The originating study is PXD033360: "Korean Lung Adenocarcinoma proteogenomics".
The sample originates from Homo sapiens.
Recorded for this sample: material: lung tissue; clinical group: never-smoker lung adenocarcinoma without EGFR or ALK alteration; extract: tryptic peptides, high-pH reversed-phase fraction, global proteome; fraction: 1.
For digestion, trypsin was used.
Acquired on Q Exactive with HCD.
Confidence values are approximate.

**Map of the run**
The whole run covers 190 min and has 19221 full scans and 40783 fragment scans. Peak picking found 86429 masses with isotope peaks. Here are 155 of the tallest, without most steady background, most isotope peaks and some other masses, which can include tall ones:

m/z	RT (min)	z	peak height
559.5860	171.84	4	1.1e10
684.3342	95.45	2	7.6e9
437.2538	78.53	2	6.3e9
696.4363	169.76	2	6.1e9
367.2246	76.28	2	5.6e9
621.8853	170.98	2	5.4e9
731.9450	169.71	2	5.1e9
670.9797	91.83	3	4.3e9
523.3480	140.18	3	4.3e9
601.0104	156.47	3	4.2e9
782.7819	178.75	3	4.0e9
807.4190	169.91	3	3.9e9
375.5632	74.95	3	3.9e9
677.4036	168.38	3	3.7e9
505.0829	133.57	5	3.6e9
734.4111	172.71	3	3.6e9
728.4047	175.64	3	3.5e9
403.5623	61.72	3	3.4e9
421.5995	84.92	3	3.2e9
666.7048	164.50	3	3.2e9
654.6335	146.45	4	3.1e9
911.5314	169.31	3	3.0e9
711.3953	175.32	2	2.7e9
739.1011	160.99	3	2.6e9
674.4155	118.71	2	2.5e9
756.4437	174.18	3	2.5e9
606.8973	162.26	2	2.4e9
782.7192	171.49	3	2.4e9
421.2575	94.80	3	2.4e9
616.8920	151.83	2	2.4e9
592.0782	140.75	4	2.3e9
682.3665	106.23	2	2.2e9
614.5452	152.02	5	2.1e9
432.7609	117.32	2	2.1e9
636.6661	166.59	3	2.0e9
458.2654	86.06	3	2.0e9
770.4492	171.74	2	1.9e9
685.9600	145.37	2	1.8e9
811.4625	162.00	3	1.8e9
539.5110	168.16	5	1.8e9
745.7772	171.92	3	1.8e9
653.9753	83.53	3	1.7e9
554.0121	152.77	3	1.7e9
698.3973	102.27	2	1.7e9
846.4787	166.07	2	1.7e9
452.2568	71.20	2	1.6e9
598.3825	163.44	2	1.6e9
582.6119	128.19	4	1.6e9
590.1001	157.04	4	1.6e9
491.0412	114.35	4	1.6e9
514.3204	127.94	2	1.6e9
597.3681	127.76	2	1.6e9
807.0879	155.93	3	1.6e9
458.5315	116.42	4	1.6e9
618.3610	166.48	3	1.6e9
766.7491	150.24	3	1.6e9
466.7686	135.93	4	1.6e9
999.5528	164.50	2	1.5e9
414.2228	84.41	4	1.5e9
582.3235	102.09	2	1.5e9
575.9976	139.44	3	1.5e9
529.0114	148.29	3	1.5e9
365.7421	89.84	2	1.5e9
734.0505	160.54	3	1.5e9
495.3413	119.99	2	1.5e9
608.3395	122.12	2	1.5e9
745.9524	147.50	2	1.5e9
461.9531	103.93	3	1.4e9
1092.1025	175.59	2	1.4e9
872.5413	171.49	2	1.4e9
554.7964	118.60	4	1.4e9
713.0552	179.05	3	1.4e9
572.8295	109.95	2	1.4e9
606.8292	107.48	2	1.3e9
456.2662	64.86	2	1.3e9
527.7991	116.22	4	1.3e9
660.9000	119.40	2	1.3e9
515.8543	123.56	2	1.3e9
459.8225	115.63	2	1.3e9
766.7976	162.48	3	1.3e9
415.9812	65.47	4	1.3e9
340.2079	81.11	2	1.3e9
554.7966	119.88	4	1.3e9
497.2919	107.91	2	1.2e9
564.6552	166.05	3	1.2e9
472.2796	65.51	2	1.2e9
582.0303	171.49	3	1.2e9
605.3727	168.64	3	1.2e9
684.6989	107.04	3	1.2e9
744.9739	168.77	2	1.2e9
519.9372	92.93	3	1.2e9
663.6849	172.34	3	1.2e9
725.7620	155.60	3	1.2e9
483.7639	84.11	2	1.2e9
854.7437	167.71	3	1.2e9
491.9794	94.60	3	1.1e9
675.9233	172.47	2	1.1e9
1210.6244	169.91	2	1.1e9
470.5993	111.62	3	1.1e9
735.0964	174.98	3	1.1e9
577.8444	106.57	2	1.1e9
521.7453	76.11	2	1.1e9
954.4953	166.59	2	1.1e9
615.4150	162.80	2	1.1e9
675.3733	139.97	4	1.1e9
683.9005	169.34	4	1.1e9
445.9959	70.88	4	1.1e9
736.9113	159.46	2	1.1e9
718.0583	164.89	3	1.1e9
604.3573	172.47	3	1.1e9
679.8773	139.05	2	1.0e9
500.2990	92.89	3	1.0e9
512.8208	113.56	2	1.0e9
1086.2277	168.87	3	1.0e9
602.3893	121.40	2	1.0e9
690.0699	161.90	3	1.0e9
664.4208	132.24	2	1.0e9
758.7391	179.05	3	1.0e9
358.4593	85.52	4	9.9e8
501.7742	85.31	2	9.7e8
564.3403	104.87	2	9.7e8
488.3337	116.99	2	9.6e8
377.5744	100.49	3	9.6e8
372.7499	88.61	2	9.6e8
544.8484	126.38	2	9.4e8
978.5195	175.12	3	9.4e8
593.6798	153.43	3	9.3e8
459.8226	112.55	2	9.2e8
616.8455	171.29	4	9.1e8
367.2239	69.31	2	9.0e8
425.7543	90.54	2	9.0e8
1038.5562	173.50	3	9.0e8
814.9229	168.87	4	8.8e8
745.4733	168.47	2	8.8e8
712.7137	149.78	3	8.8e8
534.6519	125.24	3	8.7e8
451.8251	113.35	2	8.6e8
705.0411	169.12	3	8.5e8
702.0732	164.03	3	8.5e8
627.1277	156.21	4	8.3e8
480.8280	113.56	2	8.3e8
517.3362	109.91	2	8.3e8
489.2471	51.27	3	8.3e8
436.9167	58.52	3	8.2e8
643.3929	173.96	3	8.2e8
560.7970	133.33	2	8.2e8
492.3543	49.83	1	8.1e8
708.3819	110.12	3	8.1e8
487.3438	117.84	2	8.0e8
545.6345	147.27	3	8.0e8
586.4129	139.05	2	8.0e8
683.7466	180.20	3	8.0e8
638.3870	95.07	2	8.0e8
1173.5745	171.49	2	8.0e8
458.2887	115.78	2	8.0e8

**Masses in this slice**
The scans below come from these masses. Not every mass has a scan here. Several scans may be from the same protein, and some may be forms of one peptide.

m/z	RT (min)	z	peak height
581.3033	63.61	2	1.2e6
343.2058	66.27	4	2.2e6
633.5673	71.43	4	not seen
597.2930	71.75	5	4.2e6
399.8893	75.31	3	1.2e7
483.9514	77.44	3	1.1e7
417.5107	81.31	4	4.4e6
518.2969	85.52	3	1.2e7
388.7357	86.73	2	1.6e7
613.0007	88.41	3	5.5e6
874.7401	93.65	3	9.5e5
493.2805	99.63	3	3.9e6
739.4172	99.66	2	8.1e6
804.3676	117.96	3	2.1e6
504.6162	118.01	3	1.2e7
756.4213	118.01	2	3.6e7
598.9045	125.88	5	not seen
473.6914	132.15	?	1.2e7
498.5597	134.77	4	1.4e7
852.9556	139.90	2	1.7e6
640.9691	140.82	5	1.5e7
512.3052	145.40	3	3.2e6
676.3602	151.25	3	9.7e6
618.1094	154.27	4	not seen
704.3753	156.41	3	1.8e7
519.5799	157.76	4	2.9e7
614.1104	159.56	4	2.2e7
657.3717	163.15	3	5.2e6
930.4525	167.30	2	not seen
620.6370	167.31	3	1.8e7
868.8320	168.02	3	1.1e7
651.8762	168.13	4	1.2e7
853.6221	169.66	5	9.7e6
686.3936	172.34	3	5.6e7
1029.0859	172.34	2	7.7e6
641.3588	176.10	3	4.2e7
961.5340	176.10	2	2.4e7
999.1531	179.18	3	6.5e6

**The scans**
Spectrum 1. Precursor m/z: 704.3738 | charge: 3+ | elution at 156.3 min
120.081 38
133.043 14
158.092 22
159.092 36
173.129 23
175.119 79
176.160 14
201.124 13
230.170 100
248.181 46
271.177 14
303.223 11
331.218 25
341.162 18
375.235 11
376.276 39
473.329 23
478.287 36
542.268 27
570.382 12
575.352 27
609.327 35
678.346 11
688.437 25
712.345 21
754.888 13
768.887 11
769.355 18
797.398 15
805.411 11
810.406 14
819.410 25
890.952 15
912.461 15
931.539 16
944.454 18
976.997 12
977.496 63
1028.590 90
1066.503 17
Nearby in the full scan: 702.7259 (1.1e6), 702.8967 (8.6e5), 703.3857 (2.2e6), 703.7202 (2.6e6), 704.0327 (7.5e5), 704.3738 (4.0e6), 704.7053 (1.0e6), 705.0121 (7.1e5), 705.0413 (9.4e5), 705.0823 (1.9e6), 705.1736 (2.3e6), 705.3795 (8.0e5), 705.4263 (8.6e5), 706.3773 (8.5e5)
Annotated peaks: 120.08 Imm-F | 133.04 Imm-C(cam) | 158.09 y1-NH3 | 159.09 Imm-W | 173.13 int(TV-CO) | 175.12 y1 | 201.12 int(TV) | 230.17 intact tag | 271.18 y2-NH3 | 303.22 a1 | 331.22 b1 | 341.16 int(PGW) | 375.24 y3 | 478.29 b2 | 542.27 b7^2+ | 575.35 y5 | 609.33 b3 | 688.44 y6 | 712.35 b10^2+ | 768.89 b11^2+ | 769.36 b4 | 810.41 b12-H2O^2+ | 819.41 b12^2+ | 890.95 y15^2+ | 912.46 b14^2+ | 931.54 y8 | 1028.59 y9 | 1066.50 b7-NH3
Likeliest peptide: [TMT6plex]-TFMC[Carbamidomethyl]TGRPGWLTVSLR
Posterior probability: 0.99
Protein: Delta(24)-sterol reductase (DHCR24, Q15392)

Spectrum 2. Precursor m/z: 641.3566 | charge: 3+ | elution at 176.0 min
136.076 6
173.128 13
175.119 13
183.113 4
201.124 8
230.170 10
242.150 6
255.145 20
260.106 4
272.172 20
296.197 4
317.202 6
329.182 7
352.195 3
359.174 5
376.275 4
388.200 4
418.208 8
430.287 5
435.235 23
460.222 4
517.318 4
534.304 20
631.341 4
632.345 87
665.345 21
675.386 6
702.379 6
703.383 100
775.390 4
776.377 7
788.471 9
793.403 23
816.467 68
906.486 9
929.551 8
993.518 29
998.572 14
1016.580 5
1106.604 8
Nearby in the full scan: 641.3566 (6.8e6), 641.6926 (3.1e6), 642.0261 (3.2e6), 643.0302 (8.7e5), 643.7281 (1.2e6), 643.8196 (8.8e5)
Annotated peaks: 136.08 Imm-Y | 173.13 int(LS-CO) | 175.12 y1 | 183.11 int(LS-H2O) | 201.12 int(LS) | 230.17 intact tag | 242.15 int(LQ) | 255.15 y2-NH3 | 260.11 int(QM) | 272.17 y2 | 317.20 b1 | 329.18 int(SLQ) | 359.17 int(QMV) | 418.21 y3-NH3 | 430.29 b2 | 435.24 y3 | 460.22 int(SLQM) | 517.32 b3 | 534.30 y4 | 632.35 b4 | 665.35 y5 | 675.39 a5 | 703.38 b5 | 776.38 y6-NH3 | 788.47 a6 | 793.40 y6 | 816.47 b6 | 906.49 y7 | 929.55 b7 | 993.52 y8 | 998.57 b8-H2O | 1016.58 b8 | 1106.60 y9
Likeliest peptide: [TMT6plex]-SLSDALISLQMVYPR
Posterior probability: 0.99
Protein: Nck-associated protein 1 (NCKAP1, Q9Y2A7)

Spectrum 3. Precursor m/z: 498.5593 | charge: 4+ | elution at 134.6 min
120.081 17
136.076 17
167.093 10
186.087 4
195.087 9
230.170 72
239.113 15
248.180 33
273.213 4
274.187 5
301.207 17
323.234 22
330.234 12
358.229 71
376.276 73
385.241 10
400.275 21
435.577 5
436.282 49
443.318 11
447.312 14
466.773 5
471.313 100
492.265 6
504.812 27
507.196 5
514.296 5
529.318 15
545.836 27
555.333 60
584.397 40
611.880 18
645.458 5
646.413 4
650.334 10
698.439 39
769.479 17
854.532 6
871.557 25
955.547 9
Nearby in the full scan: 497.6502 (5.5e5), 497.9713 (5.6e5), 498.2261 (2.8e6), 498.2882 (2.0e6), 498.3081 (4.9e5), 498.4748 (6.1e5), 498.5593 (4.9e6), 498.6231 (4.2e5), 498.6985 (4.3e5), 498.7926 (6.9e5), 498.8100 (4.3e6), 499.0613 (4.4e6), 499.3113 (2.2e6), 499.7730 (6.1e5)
Annotated peaks: 186.09 int(NA) | 230.17 intact tag | 239.11 int(TH) | 323.23 y3^2+ | 330.23 a1 | 358.23 b1 | 376.28 y1 | 436.28 y5^2+ | 443.32 a2 | 471.31 b2 | 504.81 y6^2+ | 555.33 y7^2+ | 584.40 b3 | 611.88 y8^2+ | 645.46 y3 | 698.44 b4 | 769.48 b5 | 854.53 y5-NH3 | 871.56 y5
Likeliest peptide: [TMT6plex]-QLLNAITHPEIRK[TMT6plex]
Posterior probability: 0.99
Protein: Dephospho-CoA kinase domain-containing protein (DCAKD, Q8WVC6)

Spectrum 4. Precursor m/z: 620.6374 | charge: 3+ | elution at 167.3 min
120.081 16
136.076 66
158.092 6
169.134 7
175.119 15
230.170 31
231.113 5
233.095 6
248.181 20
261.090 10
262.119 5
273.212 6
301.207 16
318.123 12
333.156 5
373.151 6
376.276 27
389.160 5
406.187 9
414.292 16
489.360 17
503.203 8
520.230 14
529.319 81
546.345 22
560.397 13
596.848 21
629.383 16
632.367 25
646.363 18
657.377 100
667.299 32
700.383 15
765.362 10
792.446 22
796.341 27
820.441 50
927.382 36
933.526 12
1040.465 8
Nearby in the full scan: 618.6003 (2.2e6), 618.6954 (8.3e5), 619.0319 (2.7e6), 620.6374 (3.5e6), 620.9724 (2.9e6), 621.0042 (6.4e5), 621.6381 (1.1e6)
Annotated peaks: 120.08 Imm-F | 136.08 Imm-Y | 158.09 y1-NH3 | 175.12 y1 | 230.17 intact tag | 233.10 int(ME-CO) | 261.09 int(ME) | 262.12 int(FN) | 273.21 a1 | 301.21 b1 | 318.12 y2-NH3 | 333.16 int(FNA) | 389.16 y3-NH3 | 406.19 y3 | 414.29 b2 | 503.20 y4-NH3 | 520.23 y4 | 529.32 b3 | 629.38 a4 | 657.38 b4 | 667.30 y5 | 792.45 a5 | 796.34 y6 | 820.44 b5 | 927.38 y7 | 933.53 b6 | 1040.47 y8
Likeliest peptide: [TMT6plex]-ALDQYLMEFNAC[Carbamidomethyl]R
Posterior probability: 0.99
Protein: Complement component C8 alpha chain (C8A, P07357)

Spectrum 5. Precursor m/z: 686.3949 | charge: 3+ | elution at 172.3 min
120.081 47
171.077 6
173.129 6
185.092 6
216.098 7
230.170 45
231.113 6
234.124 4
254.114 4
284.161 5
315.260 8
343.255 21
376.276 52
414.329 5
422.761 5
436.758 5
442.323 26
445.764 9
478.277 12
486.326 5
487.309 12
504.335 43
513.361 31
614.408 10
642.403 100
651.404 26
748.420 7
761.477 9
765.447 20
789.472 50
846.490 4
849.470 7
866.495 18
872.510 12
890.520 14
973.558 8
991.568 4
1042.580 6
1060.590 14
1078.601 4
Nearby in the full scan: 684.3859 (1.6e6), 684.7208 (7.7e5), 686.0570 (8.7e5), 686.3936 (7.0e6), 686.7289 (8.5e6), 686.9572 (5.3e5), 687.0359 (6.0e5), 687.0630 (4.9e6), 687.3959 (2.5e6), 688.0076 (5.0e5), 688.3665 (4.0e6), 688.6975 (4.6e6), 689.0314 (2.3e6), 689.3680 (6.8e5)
Annotated peaks: 120.08 Imm-F | 216.10 int(TN) | 230.17 intact tag | 315.26 a1 | 343.26 b1 | 376.28 y1 | 414.33 a2 | 442.32 b2 | 486.33 y2-H2O | 487.31 y2-NH3 | 504.34 y2 | 513.36 b3 | 614.41 a4 | 642.40 b4 | 651.40 y3 | 748.42 y4-NH3 | 761.48 a5 | 765.45 y4 | 789.47 b5 | 849.47 y5-NH3 | 866.50 y5 | 872.51 b6-H2O | 890.52 b6 | 973.56 b7-H2O | 991.57 b7 | 1060.59 b8-H2O | 1078.60 b8
Likeliest peptide: [TMT6plex]-LVAEFTTSLTNFQK[TMT6plex]
Posterior probability: 0.99
Protein: Syntaxin-7 (STX7, O15400)

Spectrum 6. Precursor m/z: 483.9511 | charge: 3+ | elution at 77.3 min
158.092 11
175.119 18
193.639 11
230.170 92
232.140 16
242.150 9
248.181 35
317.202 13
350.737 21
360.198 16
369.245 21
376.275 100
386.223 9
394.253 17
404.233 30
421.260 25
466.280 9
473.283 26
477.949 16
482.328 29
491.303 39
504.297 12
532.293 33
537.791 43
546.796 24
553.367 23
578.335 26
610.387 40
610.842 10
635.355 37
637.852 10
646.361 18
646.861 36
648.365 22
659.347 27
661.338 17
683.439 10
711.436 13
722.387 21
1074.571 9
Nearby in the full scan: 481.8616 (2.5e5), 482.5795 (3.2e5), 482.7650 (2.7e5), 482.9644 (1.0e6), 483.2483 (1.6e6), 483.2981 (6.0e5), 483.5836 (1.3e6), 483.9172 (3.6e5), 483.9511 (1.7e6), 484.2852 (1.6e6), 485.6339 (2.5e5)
Annotated peaks: 193.64 b1^2+ | 230.17 intact tag | 242.15 int(LAG) | 376.28 y1 | 477.95 parent-H2O^3+ | 482.33 b2-NH3 | 491.30 y2 | 537.79 b9^2+ | 553.37 b3-NH3 | 578.34 y3 | 610.39 b4-NH3 | 635.36 y4 | 711.44 b5-NH3 | 722.39 y5 | 1074.57 b9
Likeliest peptide: [TMT6plex]-RLAGTSGSDK[TMT6plex]
Posterior probability: 0.99
Protein: Thymocyte nuclear protein 1 (THYN1, Q9P016)

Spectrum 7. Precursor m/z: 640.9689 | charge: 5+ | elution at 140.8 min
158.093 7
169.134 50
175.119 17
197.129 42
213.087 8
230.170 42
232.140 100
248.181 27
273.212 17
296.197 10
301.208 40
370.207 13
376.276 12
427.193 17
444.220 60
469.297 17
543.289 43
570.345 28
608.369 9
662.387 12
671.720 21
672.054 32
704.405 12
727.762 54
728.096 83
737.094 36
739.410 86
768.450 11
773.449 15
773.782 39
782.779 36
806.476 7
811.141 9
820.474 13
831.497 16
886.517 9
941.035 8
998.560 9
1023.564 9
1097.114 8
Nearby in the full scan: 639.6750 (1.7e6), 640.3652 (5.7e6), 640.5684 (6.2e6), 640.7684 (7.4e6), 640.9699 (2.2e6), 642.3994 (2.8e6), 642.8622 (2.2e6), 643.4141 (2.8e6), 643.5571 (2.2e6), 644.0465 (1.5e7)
Annotated peaks: 158.09 y1-NH3 | 169.13 int(PV-CO) | 175.12 y1 | 197.13 int(PV) | 213.09 int(PD) | 230.17 intact tag | 232.14 y2 | 273.21 a1 | 296.20 int(PVV) | 301.21 b1 | 370.21 y7^2+ | 427.19 y4-NH3 | 444.22 y4 | 469.30 b3 | 543.29 y5 | 570.35 b4 | 662.39 b12^2+ | 671.72 b18^3+ | 672.05 b18^3+ isotope | 737.09 b20^3+ | 739.41 y7 | 782.78 b21^3+ | 820.47 b22^3+ | 998.56 b18-NH3^2+
Likeliest peptide: [TMT6plex]-APATPASATLGRPPRIPEPVHLPVVPDGR as its M+3 isotope
Posterior probability: 0.90
Protein: ABI gene family member 3 (ABI3, Q9P2A4)

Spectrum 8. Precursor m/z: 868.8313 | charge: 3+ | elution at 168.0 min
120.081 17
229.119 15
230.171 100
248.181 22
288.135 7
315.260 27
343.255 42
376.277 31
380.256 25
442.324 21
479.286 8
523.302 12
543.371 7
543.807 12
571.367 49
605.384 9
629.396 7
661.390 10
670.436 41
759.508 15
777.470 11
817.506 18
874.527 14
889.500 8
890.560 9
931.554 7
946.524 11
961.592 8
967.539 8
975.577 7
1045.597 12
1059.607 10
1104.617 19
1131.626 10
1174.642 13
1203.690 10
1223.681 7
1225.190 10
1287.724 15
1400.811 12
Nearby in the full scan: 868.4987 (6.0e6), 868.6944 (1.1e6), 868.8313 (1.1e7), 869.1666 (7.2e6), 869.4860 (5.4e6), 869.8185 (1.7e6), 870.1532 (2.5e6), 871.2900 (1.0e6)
Annotated peaks: 120.08 Imm-F | 229.12 int(VE) | 230.17 intact tag | 315.26 a1 | 343.26 b1 | 376.28 y1 | 380.26 y4^2+ | 442.32 b2 | 523.30 y7^2+ | 543.37 a3 | 571.37 b3 | 629.40 y3-NH3 | 670.44 b4 | 759.51 y4 | 817.51 b5 | 874.53 b6 | 931.55 y6 | 967.54 y15^2+ | 975.58 b7 | 1045.60 y7 | 1104.62 b8 | 1174.64 y8 | 1203.69 b9 | 1287.72 y9 | 1400.81 y10
Likeliest peptide: [TMT6plex]-IVEVFGTEVLLENGDINRK[TMT6plex] as its M+1 isotope
Posterior probability: 0.99
Protein: Dephospho-CoA kinase domain-containing protein (DCAKD, Q8WVC6)

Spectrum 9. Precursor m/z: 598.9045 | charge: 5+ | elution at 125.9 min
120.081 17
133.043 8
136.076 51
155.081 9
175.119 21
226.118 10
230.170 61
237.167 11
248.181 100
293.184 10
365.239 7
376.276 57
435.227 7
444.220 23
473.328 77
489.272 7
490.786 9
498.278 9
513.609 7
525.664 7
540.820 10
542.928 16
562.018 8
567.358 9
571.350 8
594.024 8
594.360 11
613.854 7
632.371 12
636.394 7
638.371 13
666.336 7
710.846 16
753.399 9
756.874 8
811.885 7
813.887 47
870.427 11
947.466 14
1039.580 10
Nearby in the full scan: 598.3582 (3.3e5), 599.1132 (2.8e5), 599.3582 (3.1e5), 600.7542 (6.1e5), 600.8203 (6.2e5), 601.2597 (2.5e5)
Annotated peaks: 133.04 Imm-C(cam) | 136.08 Imm-Y | 230.17 intact tag | 237.17 y2^2+ | 376.28 y1 | 473.33 y2 | 542.93 b12^3+ | 636.39 y3 | 813.89 b12^2+ | 870.43 b13^2+ | 947.47 b15^2+
Likeliest peptide: [TMT6plex]-TC[Carbamidomethyl]RNPSGHC[Carbamidomethyl]LVDLPGLEGC[Carbamidomethyl]YPK[TMT6plex] as its M+2 isotope
Posterior probability: 0.90
Protein: Mucin-5B (MUC5B, Q9HC84)

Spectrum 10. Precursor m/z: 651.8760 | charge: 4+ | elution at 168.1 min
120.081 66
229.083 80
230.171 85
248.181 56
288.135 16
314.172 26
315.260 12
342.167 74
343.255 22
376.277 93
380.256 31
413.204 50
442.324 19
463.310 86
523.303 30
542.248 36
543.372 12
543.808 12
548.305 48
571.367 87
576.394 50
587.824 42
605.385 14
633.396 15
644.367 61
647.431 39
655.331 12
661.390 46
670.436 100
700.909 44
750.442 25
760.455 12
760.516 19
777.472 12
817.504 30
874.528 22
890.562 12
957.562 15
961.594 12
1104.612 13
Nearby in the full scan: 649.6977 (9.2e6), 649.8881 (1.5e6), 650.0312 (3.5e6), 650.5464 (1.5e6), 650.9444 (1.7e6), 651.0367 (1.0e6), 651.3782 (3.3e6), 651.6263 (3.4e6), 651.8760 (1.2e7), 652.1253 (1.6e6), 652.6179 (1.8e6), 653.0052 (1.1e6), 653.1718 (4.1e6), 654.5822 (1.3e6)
Annotated peaks: 120.08 Imm-F | 230.17 intact tag | 315.26 a1 | 343.26 b1 | 376.28 y1 | 380.26 y4^2+ | 442.32 b2 | 523.30 y7^2+ | 543.37 a3 | 571.37 b3 | 587.82 y8^2+ | 644.37 y9^2+ | 670.44 b4 | 700.91 y10^2+ | 750.44 y11^2+ | 817.50 b5 | 874.53 b6 | 957.56 b7-H2O | 1104.61 b8
Likeliest peptide: [TMT6plex]-IVEVFGTEVLLENGDINRK[TMT6plex] as its M+1 isotope
Posterior probability: 0.99
Protein: Dephospho-CoA kinase domain-containing protein (DCAKD, Q8WVC6)

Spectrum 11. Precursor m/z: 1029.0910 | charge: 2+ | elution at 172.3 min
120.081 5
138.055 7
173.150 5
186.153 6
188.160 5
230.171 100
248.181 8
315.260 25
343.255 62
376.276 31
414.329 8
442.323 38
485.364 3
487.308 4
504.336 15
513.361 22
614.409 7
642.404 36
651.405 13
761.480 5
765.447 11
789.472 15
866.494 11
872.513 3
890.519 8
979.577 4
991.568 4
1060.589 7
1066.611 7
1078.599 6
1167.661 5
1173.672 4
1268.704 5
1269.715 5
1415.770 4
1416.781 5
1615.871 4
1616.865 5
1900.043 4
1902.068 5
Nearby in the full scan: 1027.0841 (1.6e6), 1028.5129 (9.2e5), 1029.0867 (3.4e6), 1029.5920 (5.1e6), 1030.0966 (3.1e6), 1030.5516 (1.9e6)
Same neutral mass as scan 5, in a different charge state and at about the same time. The peaks in common include scan 5's b6, b7, b8, y1, y2, y3, y4 and y5.
Annotated peaks: 120.08 Imm-F | 230.17 intact tag | 315.26 a1 | 343.26 b1 | 376.28 y1 | 414.33 a2 | 442.32 b2 | 485.36 a3 | 487.31 y2-NH3 | 504.34 y2 | 513.36 b3 | 614.41 a4 | 642.40 b4 | 651.41 y3 | 761.48 a5 | 765.45 y4 | 789.47 b5 | 866.49 y5 | 872.51 b6-H2O | 890.52 b6 | 979.58 y6 | 991.57 b7 | 1060.59 b8-H2O | 1066.61 y7 | 1078.60 b8 | 1167.66 y8 | 1173.67 b9-H2O | 1268.70 y9 | 1269.72 y9 isotope | 1415.77 y10 | 1416.78 y10 isotope
Likeliest peptide: [TMT6plex]-LVAEFTTSLTNFQK[TMT6plex]
Posterior probability: 0.99
Protein: Syntaxin-7 (STX7, O15400)

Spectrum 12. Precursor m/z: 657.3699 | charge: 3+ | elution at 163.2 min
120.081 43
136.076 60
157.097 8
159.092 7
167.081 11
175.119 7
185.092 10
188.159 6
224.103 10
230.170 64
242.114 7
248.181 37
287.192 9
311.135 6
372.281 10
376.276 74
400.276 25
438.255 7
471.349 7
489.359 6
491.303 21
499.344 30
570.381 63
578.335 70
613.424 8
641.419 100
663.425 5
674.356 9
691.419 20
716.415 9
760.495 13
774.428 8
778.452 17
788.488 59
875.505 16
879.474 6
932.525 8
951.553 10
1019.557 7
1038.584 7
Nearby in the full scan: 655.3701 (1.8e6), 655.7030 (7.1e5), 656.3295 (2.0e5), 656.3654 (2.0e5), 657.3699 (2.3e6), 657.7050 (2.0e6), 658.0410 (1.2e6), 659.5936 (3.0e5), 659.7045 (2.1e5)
Annotated peaks: 120.08 Imm-F | 136.08 Imm-Y | 157.10 int(PS-CO) | 167.08 int(PS-H2O) | 185.09 int(PS) | 224.10 int(SGP-H2O) | 230.17 intact tag | 242.11 int(SGP) | 287.19 b1 | 372.28 a2 | 376.28 y1 | 400.28 b2 | 438.26 y6^2+ | 471.35 a3 | 491.30 y2 | 499.34 b3 | 570.38 b4 | 578.34 y3 | 613.42 a5 | 641.42 b5 | 691.42 y4 | 760.50 a6 | 778.45 y5 | 788.49 b6 | 875.51 y6 | 932.53 y7 | 951.55 b7 | 1019.56 y8 | 1038.58 b8
Likeliest peptide: [TMT6plex]-GIVAAFYSGPSLSDK[TMT6plex]
Posterior probability: 0.99
Protein: Phosphatidylinositol-glycan-specific phospholipase D (GPLD1, P80108)

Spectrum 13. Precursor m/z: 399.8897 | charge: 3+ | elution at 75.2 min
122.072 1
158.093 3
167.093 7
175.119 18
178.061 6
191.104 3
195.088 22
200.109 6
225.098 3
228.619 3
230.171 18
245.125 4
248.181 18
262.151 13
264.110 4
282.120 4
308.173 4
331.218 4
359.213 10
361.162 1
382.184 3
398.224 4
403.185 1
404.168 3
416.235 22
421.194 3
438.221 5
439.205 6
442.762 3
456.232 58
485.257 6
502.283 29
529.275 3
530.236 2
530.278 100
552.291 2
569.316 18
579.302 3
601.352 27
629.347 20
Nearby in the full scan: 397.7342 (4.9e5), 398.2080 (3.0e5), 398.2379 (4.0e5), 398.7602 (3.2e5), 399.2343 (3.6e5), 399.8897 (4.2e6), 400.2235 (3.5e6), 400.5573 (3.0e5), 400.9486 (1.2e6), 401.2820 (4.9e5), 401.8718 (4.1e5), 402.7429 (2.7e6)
Annotated peaks: 158.09 y1-NH3 | 167.09 int(GH-CO) | 175.12 y1 | 191.10 y3-H2O^2+ | 195.09 int(GH) | 200.11 y3^2+ | 225.10 int(HS) | 228.62 y4^2+ | 230.17 intact tag | 245.13 y2-NH3 | 262.15 y2 | 264.11 int(GHS-H2O) | 282.12 int(GHS) | 308.17 int(LGH) | 331.22 a1 | 359.21 b1 | 382.18 y3-NH3 | 398.22 b2-H2O | 416.24 b2 | 438.22 y4-H2O | 439.21 y4-NH3 | 456.23 y4 | 502.28 a3 | 530.28 b3 | 552.29 y5-NH3 | 569.32 y5 | 601.35 a4 | 629.35 b4
Likeliest peptide: [TMT6plex]-EGNVLGHSR
Posterior probability: 0.99
Protein: Sideroflexin-4 (SFXN4, Q6P4A7)

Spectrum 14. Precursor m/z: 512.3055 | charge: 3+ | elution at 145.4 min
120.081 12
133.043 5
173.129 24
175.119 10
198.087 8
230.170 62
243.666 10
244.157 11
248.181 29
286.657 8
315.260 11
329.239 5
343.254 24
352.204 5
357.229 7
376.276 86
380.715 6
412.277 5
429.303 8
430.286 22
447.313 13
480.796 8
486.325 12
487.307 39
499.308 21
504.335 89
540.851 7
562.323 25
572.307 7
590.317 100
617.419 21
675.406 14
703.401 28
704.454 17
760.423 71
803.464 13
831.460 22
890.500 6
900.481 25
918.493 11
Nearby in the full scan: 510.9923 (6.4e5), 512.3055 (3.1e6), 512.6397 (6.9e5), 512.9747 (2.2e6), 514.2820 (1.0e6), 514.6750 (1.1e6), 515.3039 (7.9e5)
Annotated peaks: 133.04 Imm-C(cam) | 230.17 intact tag | 244.16 y2-NH3^2+ | 315.26 a1 | 343.25 b1 | 376.28 y1 | 412.28 b2-H2O | 430.29 b2 | 486.33 y2-H2O | 487.31 y2-NH3 | 504.34 y2 | 562.32 a3 | 572.31 b3-H2O | 590.32 b3 | 617.42 y3 | 675.41 a4 | 703.40 b4 | 704.45 y4 | 760.42 b5 | 803.46 a6 | 831.46 b6 | 890.50 a7 | 900.48 b7-H2O | 918.49 b7
Likeliest peptide: [TMT6plex]-LSC[Carbamidomethyl]LGASLQK[TMT6plex]
Posterior probability: 0.99
Protein: Mucin-5B (MUC5B, Q9HC84)

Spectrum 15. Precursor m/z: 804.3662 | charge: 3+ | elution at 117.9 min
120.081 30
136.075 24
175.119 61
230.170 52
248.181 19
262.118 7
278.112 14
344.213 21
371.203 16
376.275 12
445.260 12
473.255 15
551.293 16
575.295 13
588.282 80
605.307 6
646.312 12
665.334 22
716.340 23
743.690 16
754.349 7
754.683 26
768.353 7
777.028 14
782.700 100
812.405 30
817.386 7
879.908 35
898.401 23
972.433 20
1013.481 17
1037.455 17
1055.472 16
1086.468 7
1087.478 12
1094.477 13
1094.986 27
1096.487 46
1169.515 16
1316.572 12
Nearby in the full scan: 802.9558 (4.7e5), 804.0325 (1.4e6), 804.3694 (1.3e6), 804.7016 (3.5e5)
Annotated peaks: 120.08 Imm-F | 136.08 Imm-Y | 175.12 y1 | 230.17 intact tag | 262.12 int(FN) | 278.11 int(NY) | 344.21 b1 | 371.20 y3-NH3 | 445.26 a2 | 473.26 b2 | 551.29 y4 | 588.28 b3 | 646.31 b9^2+ | 665.33 y5 | 716.34 b4 | 782.70 parent-CH4SO^3+ | 812.41 y6 | 817.39 b5 | 972.43 y7 | 1013.48 b7-NH3 | 1055.47 y8-CH4SO | 1169.52 y9-CH4SO
Likeliest peptide: [TMT6plex]-NEDQTGRFNM[Oxidation]C[Carbamidomethyl]FNYNVR as its M+1 isotope
Posterior probability: 0.99
Protein: Mucin-5B (MUC5B, Q9HC84)

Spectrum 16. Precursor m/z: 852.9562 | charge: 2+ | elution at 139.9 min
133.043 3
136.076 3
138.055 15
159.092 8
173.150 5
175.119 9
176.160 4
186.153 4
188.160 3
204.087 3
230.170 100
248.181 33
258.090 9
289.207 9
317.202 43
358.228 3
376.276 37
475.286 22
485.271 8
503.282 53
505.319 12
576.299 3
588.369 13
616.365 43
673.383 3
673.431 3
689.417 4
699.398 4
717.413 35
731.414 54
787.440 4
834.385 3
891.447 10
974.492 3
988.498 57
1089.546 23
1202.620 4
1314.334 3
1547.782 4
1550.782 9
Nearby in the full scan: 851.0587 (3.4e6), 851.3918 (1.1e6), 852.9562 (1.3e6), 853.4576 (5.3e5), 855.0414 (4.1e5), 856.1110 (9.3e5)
Annotated peaks: 133.04 Imm-C(cam) | 159.09 Imm-W | 230.17 intact tag | 258.09 int(PC[Carbamidomethyl]) | 289.21 a1 | 317.20 b1 | 376.28 y1 | 475.29 a2 | 485.27 b2-H2O | 503.28 b2 | 505.32 y2 | 588.37 a3 | 616.37 b3 | 689.42 a4 | 699.40 b4-H2O | 717.41 b4 | 731.41 y4 | 891.45 y5 | 974.49 b6 | 988.50 y6 | 1089.55 y7 | 1202.62 y8
Likeliest peptide: [TMT6plex]-SWITPC[Carbamidomethyl]PEEK[TMT6plex]
Posterior probability: 0.99
Protein: Phosphatidylinositol-glycan-specific phospholipase D (GPLD1, P80108)

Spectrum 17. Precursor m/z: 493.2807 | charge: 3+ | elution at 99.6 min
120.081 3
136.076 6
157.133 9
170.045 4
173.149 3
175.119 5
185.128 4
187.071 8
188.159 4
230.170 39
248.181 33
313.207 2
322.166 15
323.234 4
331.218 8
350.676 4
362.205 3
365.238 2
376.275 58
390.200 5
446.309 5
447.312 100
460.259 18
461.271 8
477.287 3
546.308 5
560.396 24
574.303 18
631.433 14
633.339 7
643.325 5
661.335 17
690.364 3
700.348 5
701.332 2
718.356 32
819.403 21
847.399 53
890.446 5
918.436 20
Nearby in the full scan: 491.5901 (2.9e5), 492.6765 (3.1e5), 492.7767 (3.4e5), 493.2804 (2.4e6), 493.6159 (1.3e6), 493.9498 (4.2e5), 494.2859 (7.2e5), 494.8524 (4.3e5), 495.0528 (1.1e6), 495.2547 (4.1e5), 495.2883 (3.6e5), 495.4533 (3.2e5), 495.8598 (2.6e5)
Annotated peaks: 157.13 int(AL-CO) | 185.13 int(AL) | 187.07 int(GE) | 230.17 intact tag | 331.22 b1 | 376.28 y1 | 447.31 y2 | 460.26 b2 | 546.31 a3 | 560.40 y3 | 574.30 b3 | 631.43 y4 | 633.34 a4 | 643.33 b4-H2O | 661.34 b4 | 690.36 a5 | 700.35 b5-H2O | 701.33 b5-NH3 | 718.36 b5 | 819.40 a6 | 847.40 b6 | 890.45 a7 | 918.44 b7
Likeliest peptide: [TMT6plex]-TENSGEALAK[TMT6plex]
Posterior probability: 0.99
Protein: Thymocyte nuclear protein 1 (THYN1, Q9P016)

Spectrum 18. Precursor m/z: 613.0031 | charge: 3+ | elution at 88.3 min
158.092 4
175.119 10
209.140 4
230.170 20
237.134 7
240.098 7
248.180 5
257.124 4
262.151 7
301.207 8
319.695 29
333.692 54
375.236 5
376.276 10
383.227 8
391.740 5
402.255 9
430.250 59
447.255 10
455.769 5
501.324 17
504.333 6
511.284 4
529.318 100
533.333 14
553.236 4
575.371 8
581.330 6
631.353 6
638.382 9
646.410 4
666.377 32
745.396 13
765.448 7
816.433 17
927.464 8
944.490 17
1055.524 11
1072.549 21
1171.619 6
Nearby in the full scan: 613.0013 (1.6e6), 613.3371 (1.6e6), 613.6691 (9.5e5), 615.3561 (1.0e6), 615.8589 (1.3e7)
Annotated peaks: 158.09 y1-NH3 | 175.12 y1 | 209.14 int(VH-CO) | 230.17 intact tag | 237.13 int(VH) | 257.12 int(QQ) | 262.15 y2 | 301.21 b1 | 333.69 b4^2+ | 375.24 y3 | 383.23 b5^2+ | 402.26 a2 | 430.25 b2 | 447.26 b6^2+ | 501.32 a3 | 511.28 b7^2+ | 529.32 b3 | 631.35 y5 | 638.38 a4 | 666.38 b4 | 745.40 y6 | 765.45 b5 | 816.43 y7 | 927.46 y8-NH3 | 944.49 y8 | 1055.52 y9-NH3 | 1072.55 y9 | 1171.62 y10
Likeliest peptide: [TMT6plex]-AEVHVQQANQQLSR
Posterior probability: 0.99
Protein: Syntaxin-7 (STX7, O15400)

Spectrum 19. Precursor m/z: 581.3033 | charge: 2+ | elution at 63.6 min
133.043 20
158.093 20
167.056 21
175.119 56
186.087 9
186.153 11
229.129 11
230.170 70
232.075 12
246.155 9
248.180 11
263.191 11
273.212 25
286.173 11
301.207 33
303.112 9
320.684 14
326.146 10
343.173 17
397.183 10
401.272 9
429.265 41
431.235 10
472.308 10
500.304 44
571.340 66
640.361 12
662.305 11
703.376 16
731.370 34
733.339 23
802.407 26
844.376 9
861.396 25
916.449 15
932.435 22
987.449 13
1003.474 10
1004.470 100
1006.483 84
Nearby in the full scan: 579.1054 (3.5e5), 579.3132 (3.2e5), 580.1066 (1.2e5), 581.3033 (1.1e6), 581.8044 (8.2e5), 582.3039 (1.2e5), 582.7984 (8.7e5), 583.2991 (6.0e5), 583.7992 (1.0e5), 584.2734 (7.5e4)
Annotated peaks: 133.04 Imm-C(cam) | 158.09 y1-NH3 | 175.12 y1 | 186.09 int(AN) | 229.13 y2-NH3 | 230.17 intact tag | 232.08 int(AC[Carbamidomethyl]) | 246.16 y2 | 273.21 a1 | 301.21 b1 | 303.11 int(AAC[Carbamidomethyl]) | 343.17 y3-NH3 | 401.27 a2 | 429.27 b2 | 431.24 y4 | 472.31 a3 | 500.30 b3 | 571.34 b4 | 662.31 y6 | 703.38 a5 | 731.37 b5 | 733.34 y7 | 802.41 b6 | 844.38 y8-NH3 | 861.40 y8 | 916.45 b7
Likeliest peptide: [TMT6plex]-AQAAC[Carbamidomethyl]ANAR
Posterior probability: 0.99
Protein: Mucin-5B (MUC5B, Q9HC84)

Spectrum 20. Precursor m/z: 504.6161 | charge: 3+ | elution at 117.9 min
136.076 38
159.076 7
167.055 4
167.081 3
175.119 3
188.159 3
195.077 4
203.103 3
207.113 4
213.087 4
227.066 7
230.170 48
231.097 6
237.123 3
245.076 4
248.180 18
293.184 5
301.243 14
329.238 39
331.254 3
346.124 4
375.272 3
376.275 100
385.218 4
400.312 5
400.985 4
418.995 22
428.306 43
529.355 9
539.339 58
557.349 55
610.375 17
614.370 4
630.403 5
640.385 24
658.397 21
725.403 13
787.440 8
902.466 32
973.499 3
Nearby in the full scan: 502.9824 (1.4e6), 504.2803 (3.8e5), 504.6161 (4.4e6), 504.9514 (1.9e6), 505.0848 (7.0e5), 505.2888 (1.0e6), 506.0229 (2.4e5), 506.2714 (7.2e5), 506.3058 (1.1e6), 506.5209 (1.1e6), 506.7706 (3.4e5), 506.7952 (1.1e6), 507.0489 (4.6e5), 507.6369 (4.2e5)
Annotated peaks: 136.08 Imm-Y | 203.10 int(ET-CO) | 213.09 int(ET-H2O) | 227.07 int(ED-H2O) | 230.17 intact tag | 231.10 int(ET) | 245.08 int(ED) | 301.24 a1 | 329.24 b1 | 346.12 int(TED) | 376.28 y1 | 400.31 a2 | 428.31 b2 | 529.36 a3 | 539.34 y2 | 557.35 b3 | 610.38 y3 | 630.40 a4 | 640.39 b4-H2O | 658.40 b4 | 725.40 y4 | 787.44 b5 | 902.47 b6 | 973.50 b7
Likeliest peptide: [TMT6plex]-VVETEDAYK[TMT6plex]
Posterior probability: 0.99
Protein: Ras-related protein Rab-35 (RAB35, Q15286)

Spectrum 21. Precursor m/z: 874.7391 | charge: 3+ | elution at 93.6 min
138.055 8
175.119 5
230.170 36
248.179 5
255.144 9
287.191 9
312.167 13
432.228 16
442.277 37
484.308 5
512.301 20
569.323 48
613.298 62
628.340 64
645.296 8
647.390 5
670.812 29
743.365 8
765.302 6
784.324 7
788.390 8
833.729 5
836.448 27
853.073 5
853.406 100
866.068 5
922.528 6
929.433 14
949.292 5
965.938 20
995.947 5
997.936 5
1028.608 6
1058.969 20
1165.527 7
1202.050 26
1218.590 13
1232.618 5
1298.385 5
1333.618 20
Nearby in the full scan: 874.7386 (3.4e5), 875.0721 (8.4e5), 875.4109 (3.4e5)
Annotated peaks: 175.12 y1 | 230.17 intact tag | 255.14 y2-NH3 | 287.19 b1 | 312.17 y3-NH3 | 442.28 y4 | 484.31 a3 | 512.30 b3 | 569.32 b4 | 613.30 y12-CH4SO^2+ | 628.34 y6 | 645.30 y12^2+ | 743.37 y7 | 836.45 b7 | 853.41 parent-CH4SO^3+ | 929.43 y9 | 997.94 b18^2+ | 1218.59 b11 | 1333.62 b12
Likeliest peptide: [TMT6plex]-GPQGPP[Oxidation]GPP[Oxidation]GDDGM[Oxidation]RGEDGEIGPR
Posterior probability: 0.35
Protein: Collagen alpha-1(XI) chain (COL11A1, P12107), if the peptide is right

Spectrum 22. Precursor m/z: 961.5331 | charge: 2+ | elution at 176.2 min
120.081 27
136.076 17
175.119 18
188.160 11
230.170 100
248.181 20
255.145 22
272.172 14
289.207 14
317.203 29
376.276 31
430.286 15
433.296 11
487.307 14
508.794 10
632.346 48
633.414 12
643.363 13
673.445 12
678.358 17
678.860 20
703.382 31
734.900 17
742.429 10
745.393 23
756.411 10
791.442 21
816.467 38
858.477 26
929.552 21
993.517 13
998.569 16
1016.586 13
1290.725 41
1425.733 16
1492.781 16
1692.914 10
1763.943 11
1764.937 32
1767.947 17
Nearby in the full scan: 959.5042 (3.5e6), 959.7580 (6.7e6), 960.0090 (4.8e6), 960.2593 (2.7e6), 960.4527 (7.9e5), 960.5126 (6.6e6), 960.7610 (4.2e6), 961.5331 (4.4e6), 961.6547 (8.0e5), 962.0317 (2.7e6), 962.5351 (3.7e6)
Same neutral mass as scan 2, at another charge and at about the same time. The peaks in common include scan 2's b4, b5, b6, b7, b8, y1, y2 and y8.
Annotated peaks: 136.08 Imm-Y | 175.12 y1 | 230.17 intact tag | 255.15 y2-NH3 | 272.17 y2 | 289.21 a1 | 317.20 b1 | 430.29 b2 | 632.35 b4 | 703.38 b5 | 816.47 b6 | 929.55 b7 | 993.52 y8 | 998.57 b8-H2O | 1016.59 b8 | 1290.73 y11 | 1492.78 y13
Likeliest peptide: [TMT6plex]-SLSDALISLQMVYPR
Posterior probability: 0.99
Protein: Nck-associated protein 1 (NCKAP1, Q9Y2A7)

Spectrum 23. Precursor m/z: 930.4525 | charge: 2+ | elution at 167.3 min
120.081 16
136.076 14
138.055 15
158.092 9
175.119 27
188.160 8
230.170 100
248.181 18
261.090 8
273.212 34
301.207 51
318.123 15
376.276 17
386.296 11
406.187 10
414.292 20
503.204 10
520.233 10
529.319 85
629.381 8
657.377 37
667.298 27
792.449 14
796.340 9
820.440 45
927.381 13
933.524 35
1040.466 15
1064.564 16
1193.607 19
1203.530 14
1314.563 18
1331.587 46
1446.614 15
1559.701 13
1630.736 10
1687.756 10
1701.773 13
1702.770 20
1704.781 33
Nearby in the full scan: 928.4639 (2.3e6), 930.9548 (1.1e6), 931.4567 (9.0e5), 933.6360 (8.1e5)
Same neutral mass as scan 4, at another charge and at about the same time. Shared peaks include that scan's b6, y1, y3, y4, y5, y6, y7 and y8.
Annotated peaks: 120.08 Imm-F | 136.08 Imm-Y | 158.09 y1-NH3 | 175.12 y1 | 230.17 intact tag | 261.09 int(ME) | 273.21 a1 | 301.21 b1 | 318.12 y2-NH3 | 386.30 a2 | 406.19 y3 | 414.29 b2 | 503.20 y4-NH3 | 520.23 y4 | 529.32 b3 | 629.38 a4 | 657.38 b4 | 667.30 y5 | 792.45 a5 | 796.34 y6 | 820.44 b5 | 927.38 y7 | 933.52 b6 | 1040.47 y8 | 1064.56 b7 | 1193.61 b8 | 1203.53 y9 | 1314.56 y10-NH3 | 1331.59 y10 | 1446.61 y11 | 1559.70 y12
Likeliest peptide: [TMT6plex]-ALDQYLMEFNAC[Carbamidomethyl]R
Posterior probability: 0.99
Protein: Complement component C8 alpha chain (C8A, P07357)

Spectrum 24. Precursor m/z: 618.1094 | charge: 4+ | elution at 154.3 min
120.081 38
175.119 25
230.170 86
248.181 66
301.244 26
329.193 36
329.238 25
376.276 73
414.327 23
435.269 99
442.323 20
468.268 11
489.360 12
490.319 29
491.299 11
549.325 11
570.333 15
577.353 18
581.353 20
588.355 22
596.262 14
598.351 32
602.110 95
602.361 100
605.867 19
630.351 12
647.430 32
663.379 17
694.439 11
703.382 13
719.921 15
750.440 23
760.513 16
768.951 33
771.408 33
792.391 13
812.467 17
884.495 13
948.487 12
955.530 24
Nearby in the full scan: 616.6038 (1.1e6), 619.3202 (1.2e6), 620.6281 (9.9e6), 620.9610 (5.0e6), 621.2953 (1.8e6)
Annotated peaks: 175.12 y1 | 230.17 intact tag | 301.24 a1 | 329.19 y3 | 329.24 b1 | 414.33 a2 | 435.27 y8^2+ | 442.32 b2 | 468.27 y4-NH3 | 549.33 y10^2+ | 570.33 y15^3+ | 581.35 y5-NH3 | 602.11 parent-CH4SO^4+ | 602.36 parent-CH4SO^4+ isotope | 605.87 y11^2+ | 630.35 b9^2+ | 663.38 y12^2+ | 694.44 y6-NH3 | 719.92 y13^2+
Likeliest peptide: [TMT6plex]-VIM[Oxidation]ATNRIDILDSALLRPGR
Posterior probability: 0.99
Protein: 26S proteasome regulatory subunit 8 (PSMC5, P62195)
Likely co-fragmented peptide: [TMT6plex]-ELSPDIAHLASLK[TMT6plex], 3+, precursor 618.04. Ions: 376.28 y1 | 489.36 y2 | 647.43 y4 | 760.51 y5 | 771.41 b5 | 884.50 b6 | 955.53 b7

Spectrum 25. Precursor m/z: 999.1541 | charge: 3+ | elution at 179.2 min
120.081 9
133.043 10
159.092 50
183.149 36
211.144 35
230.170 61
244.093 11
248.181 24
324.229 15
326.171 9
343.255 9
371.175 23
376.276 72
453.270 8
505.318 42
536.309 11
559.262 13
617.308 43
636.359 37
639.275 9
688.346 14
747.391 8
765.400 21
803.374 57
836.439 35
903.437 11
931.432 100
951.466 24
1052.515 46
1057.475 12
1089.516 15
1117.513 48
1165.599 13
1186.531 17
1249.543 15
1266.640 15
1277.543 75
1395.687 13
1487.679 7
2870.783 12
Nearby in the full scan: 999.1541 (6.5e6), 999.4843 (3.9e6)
Annotated peaks: 133.04 Imm-C(cam) | 159.09 Imm-W | 183.15 int(PL-CO) | 211.14 int(PL) | 230.17 intact tag | 244.09 int(DQ) | 324.23 int(PLL) | 371.18 int(C[Carbamidomethyl]PL) | 376.28 y1 | 453.27 int(PLLE) | 505.32 y2 | 617.31 b4 | 636.36 y3 | 688.35 b5 | 747.39 y4-H2O | 765.40 y4 | 803.37 b6 | 836.44 y5 | 903.44 a7 | 931.43 b7 | 951.47 y6 | 1052.52 y7 | 1089.52 a8 | 1117.51 b8 | 1165.60 y8 | 1249.54 a9 | 1266.64 y9 | 1277.54 b9 | 1395.69 y10 | 1487.68 b11
Likeliest peptide: [TMT6plex]-NTGDADQWC[Carbamidomethyl]PLLETLTDAEMEK[TMT6plex]
Posterior probability: 0.99
Protein: SWI/SNF-related matrix-associated actin-dependent regulator of chromatin subfamily B member 1 (SMARCB1, Q12824)

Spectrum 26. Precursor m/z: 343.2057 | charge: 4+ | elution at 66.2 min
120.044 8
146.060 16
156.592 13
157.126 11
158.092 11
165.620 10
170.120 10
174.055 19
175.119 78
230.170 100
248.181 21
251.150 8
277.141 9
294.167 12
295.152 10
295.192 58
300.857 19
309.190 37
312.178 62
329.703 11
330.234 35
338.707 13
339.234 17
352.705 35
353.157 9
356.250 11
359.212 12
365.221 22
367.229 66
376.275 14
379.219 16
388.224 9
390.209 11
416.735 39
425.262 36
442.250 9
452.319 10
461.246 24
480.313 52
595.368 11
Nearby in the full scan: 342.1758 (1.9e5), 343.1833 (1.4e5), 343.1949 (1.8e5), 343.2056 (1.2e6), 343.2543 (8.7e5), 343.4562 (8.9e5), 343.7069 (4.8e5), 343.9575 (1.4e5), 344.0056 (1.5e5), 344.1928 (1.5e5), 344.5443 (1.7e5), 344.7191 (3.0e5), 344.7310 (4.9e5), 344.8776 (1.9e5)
Annotated peaks: 156.59 y2^2+ | 158.09 y1-NH3 | 175.12 y1 | 230.17 intact tag | 251.15 int(LH) | 294.17 y2-H2O | 295.15 y2-NH3 | 309.19 b3^2+ | 312.18 y2 | 339.23 a1 | 352.71 b4^2+ | 353.16 int(HSAG) | 367.23 b1 | 379.22 b5-H2O^2+ | 388.22 b5^2+ | 416.74 b6^2+ | 425.26 y3 | 452.32 a2 | 480.31 b2 | 595.37 y5
Likeliest peptide: [TMT6plex]-HLHSAGIIHR
Posterior probability: 0.99
Protein: Mitogen-activated protein kinase 8 (MAPK8, P45983) (or a close relative)

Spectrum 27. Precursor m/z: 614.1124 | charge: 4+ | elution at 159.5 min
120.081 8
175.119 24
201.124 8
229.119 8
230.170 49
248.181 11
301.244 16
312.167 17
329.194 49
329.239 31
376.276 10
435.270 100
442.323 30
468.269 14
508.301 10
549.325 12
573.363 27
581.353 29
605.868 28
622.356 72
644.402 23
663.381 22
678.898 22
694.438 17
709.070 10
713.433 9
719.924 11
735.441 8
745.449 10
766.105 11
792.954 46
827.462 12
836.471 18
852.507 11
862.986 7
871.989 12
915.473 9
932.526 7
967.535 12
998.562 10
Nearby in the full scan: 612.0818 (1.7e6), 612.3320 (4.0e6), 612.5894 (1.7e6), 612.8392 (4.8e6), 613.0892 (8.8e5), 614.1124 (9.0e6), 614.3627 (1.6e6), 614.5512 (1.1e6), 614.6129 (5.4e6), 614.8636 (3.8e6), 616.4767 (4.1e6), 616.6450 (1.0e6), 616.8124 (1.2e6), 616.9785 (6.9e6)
Against scan 24, this peptide measures about 15.99 Da lighter. The peaks in common include scan 24's b2, y1, y3, y8^2+, y10^2+, y11^2+, y12^2+ and y13^2+. Moved by the same mass, divided by the ion's charge: that scan's b9^2+ to 622.36.
Annotated peaks: 175.12 y1 | 201.12 int(ID-CO) | 229.12 int(ID) | 230.17 intact tag | 301.24 a1 | 312.17 y3-NH3 | 329.19 y3 | 329.24 b1 | 435.27 y8^2+ | 442.32 b2 | 468.27 y4-NH3 | 508.30 b7^2+ | 549.33 y10^2+ | 573.36 b3 | 581.35 y5-NH3 | 605.87 y11^2+ | 622.36 b9^2+ | 644.40 b4 | 663.38 y12^2+ | 678.90 b10^2+ | 694.44 y6-NH3 | 719.92 y13^2+ | 735.44 b11^2+ | 745.45 b5 | 792.95 b12^2+ | 827.46 b13-H2O^2+ | 836.47 b13^2+ | 852.51 y8-NH3 | 862.99 b14-H2O^2+ | 871.99 b14^2+ | 932.53 y17-NH3^2+ | 967.54 y9-NH3 | 998.56 b7-NH3
Likeliest peptide: [TMT6plex]-VIMATNRIDILDSALLRPGR
Posterior probability: 0.99
Protein: 26S proteasome regulatory subunit 8 (PSMC5, P62195)

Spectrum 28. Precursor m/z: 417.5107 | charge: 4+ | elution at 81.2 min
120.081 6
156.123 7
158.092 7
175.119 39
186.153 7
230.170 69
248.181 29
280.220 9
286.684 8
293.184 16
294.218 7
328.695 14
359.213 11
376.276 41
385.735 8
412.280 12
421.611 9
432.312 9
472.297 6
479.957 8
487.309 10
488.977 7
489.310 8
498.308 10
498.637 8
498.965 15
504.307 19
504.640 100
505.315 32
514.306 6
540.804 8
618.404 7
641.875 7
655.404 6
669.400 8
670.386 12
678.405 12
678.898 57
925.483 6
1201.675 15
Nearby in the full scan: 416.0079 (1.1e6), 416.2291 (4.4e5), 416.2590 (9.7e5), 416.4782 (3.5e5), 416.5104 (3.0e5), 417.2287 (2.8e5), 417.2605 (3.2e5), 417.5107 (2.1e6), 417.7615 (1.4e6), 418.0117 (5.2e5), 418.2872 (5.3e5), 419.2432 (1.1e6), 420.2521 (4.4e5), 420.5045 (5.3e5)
Annotated peaks: 120.08 Imm-F | 158.09 y1-NH3 | 175.12 y1 | 230.17 intact tag | 294.22 b1^2+ | 421.61 b6^3+ | 498.31 b8^3+ | 540.80 y8^2+
Likeliest peptide: [TMT6plex]-K[TMT6plex]FGGGK[TMT6plex]TER
Posterior probability: 0.45
Protein: Complement component C8 alpha chain (C8A, P07357), if the peptide is right

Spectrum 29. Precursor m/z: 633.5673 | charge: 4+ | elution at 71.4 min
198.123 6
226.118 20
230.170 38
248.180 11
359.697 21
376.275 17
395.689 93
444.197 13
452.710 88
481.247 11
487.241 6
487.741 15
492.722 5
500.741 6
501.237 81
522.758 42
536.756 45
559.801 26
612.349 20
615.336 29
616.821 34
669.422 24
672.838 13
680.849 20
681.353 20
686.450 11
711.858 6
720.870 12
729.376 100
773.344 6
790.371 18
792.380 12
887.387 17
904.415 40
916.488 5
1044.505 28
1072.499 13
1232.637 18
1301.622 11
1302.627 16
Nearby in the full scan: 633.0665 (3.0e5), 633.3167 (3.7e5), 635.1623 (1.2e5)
Annotated peaks: 198.12 int(PQ-CO) | 226.12 int(PQ) | 230.17 intact tag | 376.28 y1 | 395.69 b4^2+ | 444.20 b5-NH3^2+ | 452.71 b5^2+ | 492.72 b6-NH3^2+ | 501.24 b6^2+ | 536.76 b7^2+ | 559.80 y9^2+ | 616.82 y10^2+ | 669.42 y4-NH3 | 680.85 y11^2+ | 681.35 y11^2+ isotope | 686.45 y4 | 720.87 y12-NH3^2+ | 729.38 y12^2+ | 773.34 b4-NH3 | 790.37 b4 | 887.39 b5-NH3 | 904.42 b5 | 916.49 y6-NH3 | 1044.51 a7 | 1072.50 b7 | 1232.64 y10
Likeliest peptide: [TMT6plex]-REC[Carbamidomethyl]DNPAPQNGGASC[Carbamidomethyl]PGRK[TMT6plex] as its M+2 isotope
Posterior probability: 0.99
Protein: Complement component C8 alpha chain (C8A, P07357)

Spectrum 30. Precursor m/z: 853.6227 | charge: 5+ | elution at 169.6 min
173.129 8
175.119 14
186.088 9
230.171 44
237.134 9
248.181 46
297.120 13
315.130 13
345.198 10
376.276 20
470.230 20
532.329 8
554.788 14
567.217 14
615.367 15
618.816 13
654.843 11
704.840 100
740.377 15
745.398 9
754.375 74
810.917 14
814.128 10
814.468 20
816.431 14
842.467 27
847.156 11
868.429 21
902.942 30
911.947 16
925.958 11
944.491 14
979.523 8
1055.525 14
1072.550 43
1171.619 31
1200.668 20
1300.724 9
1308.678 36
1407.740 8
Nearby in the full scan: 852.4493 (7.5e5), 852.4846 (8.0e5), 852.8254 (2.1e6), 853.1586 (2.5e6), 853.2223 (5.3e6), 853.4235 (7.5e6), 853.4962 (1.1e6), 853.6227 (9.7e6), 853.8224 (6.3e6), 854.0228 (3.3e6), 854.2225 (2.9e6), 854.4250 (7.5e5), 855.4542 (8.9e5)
Annotated peaks: 175.12 y1 | 230.17 intact tag | 297.12 int(EQG-H2O) | 315.13 int(EQG) | 345.20 b1 | 654.84 y11^2+ | 745.40 y6 | 816.43 y7 | 842.47 b6-CH4SO | 925.96 y16^2+ | 944.49 y8 | 979.52 b7-CH4SO | 1055.53 y9-NH3 | 1072.55 y9 | 1171.62 y10 | 1308.68 y11 | 1407.74 y12
Likeliest peptide: [TMT6plex]-DLGMM[Oxidation]IHEQGDVIDSIEANVENAEVHVQQANQQLSR as its M+1 isotope
Posterior probability: 0.45
Also possible: [TMT6plex]-DLGM[Oxidation]MIHEQGDVIDSIEANVENAEVHVQQANQQLSR as its M+1 isotope 0.40
Protein: Syntaxin-7 (STX7, O15400)

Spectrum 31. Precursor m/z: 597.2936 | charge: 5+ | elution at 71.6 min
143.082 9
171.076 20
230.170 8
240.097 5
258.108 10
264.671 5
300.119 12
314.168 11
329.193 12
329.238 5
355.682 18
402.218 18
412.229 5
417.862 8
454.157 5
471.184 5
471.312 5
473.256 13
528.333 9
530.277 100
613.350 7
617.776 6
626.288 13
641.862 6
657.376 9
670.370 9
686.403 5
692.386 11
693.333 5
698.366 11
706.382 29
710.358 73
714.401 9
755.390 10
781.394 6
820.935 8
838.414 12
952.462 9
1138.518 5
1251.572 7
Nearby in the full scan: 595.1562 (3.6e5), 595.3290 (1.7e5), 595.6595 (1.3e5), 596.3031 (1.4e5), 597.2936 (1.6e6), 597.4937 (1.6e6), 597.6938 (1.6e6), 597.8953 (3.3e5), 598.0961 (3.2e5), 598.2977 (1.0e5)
Annotated peaks: -
Likeliest peptide: not identified

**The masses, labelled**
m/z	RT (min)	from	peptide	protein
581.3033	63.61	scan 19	[TMT6plex]-AQAAC[Carbamidomethyl]ANAR	MUC5B
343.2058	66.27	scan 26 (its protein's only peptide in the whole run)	[TMT6plex]-HLHSAGIIHR	MAPK8 (or a close relative) (rests on one peptide)
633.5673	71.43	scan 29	[TMT6plex]-REC[Carbamidomethyl]DNPAPQNGGASC[Carbamidomethyl]PGRK[TMT6plex] as its M+2 isotope	C8A
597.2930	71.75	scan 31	not assigned	-
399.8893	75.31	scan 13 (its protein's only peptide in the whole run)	[TMT6plex]-EGNVLGHSR	SFXN4 (rests on one peptide)
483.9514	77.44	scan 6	[TMT6plex]-RLAGTSGSDK[TMT6plex]	THYN1
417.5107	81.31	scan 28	[TMT6plex]-K[TMT6plex]FGGGK[TMT6plex]TER (only a guess)	C8A, if the peptide is right
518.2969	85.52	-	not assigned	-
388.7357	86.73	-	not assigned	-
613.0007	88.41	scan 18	[TMT6plex]-AEVHVQQANQQLSR	STX7
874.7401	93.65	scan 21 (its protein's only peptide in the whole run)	[TMT6plex]-GPQGPP[Oxidation]GPP[Oxidation]GDDGM[Oxidation]RGEDGEIGPR (only a guess)	COL11A1, if the peptide is right (rests on one peptide)
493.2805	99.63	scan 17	[TMT6plex]-TENSGEALAK[TMT6plex]	THYN1
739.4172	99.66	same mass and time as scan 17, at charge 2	[TMT6plex]-TENSGEALAK[TMT6plex]	THYN1
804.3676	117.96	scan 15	[TMT6plex]-NEDQTGRFNM[Oxidation]C[Carbamidomethyl]FNYNVR as its M+1 isotope	MUC5B
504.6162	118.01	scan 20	[TMT6plex]-VVETEDAYK[TMT6plex]	RAB35
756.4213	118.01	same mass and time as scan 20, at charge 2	[TMT6plex]-VVETEDAYK[TMT6plex]	RAB35
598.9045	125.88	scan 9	[TMT6plex]-TC[Carbamidomethyl]RNPSGHC[Carbamidomethyl]LVDLPGLEGC[Carbamidomethyl]YPK[TMT6plex] as its M+2 isotope	MUC5B
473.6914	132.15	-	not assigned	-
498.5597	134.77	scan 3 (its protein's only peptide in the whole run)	[TMT6plex]-QLLNAITHPEIRK[TMT6plex]	DCAKD (rests on one peptide)
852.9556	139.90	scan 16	[TMT6plex]-SWITPC[Carbamidomethyl]PEEK[TMT6plex]	GPLD1
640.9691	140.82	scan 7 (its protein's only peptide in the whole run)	[TMT6plex]-APATPASATLGRPPRIPEPVHLPVVPDGR as its M+3 isotope	ABI3 (rests on one peptide)
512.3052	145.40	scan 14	[TMT6plex]-LSC[Carbamidomethyl]LGASLQK[TMT6plex]	MUC5B
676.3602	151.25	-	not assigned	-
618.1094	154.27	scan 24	[TMT6plex]-VIM[Oxidation]ATNRIDILDSALLRPGR	PSMC5
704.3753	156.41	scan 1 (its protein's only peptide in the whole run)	[TMT6plex]-TFMC[Carbamidomethyl]TGRPGWLTVSLR	DHCR24 (rests on one peptide)
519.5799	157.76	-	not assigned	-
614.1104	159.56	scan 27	[TMT6plex]-VIMATNRIDILDSALLRPGR	PSMC5
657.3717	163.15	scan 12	[TMT6plex]-GIVAAFYSGPSLSDK[TMT6plex]	GPLD1
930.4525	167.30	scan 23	[TMT6plex]-ALDQYLMEFNAC[Carbamidomethyl]R	C8A
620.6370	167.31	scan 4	[TMT6plex]-ALDQYLMEFNAC[Carbamidomethyl]R	C8A
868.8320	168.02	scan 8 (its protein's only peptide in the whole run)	[TMT6plex]-IVEVFGTEVLLENGDINRK[TMT6plex] as its M+1 isotope	DCAKD (rests on one peptide)
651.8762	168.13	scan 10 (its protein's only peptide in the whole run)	[TMT6plex]-IVEVFGTEVLLENGDINRK[TMT6plex] as its M+1 isotope	DCAKD (rests on one peptide)
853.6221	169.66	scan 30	[TMT6plex]-DLGMM[Oxidation]IHEQGDVIDSIEANVENAEVHVQQANQQLSR as its M+1 isotope (site uncertain)	STX7
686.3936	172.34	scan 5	[TMT6plex]-LVAEFTTSLTNFQK[TMT6plex]	STX7
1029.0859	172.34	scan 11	[TMT6plex]-LVAEFTTSLTNFQK[TMT6plex]	STX7
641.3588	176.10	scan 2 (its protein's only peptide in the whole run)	[TMT6plex]-SLSDALISLQMVYPR	NCKAP1 (rests on one peptide)
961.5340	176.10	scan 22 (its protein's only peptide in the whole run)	[TMT6plex]-SLSDALISLQMVYPR	NCKAP1 (rests on one peptide)
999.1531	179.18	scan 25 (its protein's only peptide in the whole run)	[TMT6plex]-NTGDADQWC[Carbamidomethyl]PLLETLTDAEMEK[TMT6plex]	SMARCB1 (rests on one peptide)

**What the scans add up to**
- Scans 3, 8 and 10: 2 peptides of Dephospho-CoA kinase domain-containing protein (DCAKD, Q8WVC6). These scans cover residues 49-67 and 81-93 of its 231 residues.
- Scans 4, 23 and 29: 2 peptides of Complement component C8 alpha chain (C8A, P07357). These scans cover residues 486-498 and 560-578 of its 584 residues. Scan 28 may belong here too.
- Scans 5, 11, 18 and 30: 3 peptides of Syntaxin-7 (STX7, O15400). These scans cover residues 93-106 and 191-226 of its 261 residues.
- Scans 6 and 17: 2 peptides of Thymocyte nuclear protein 1 (THYN1, Q9P016). These scans cover residues 7-16 and 25-34 of its 225 residues.
- Scans 9, 14, 15 and 19: 4 peptides of Mucin-5B (MUC5B, Q9HC84). These scans cover residues 593-601, 781-790, 1178-1199 and 1859-1875 of its 5762 residues.
- Scans 12 and 16: 2 peptides of Phosphatidylinositol-glycan-specific phospholipase D (GPLD1, P80108). These scans cover residues 545-559 and 777-786 of its 840 residues.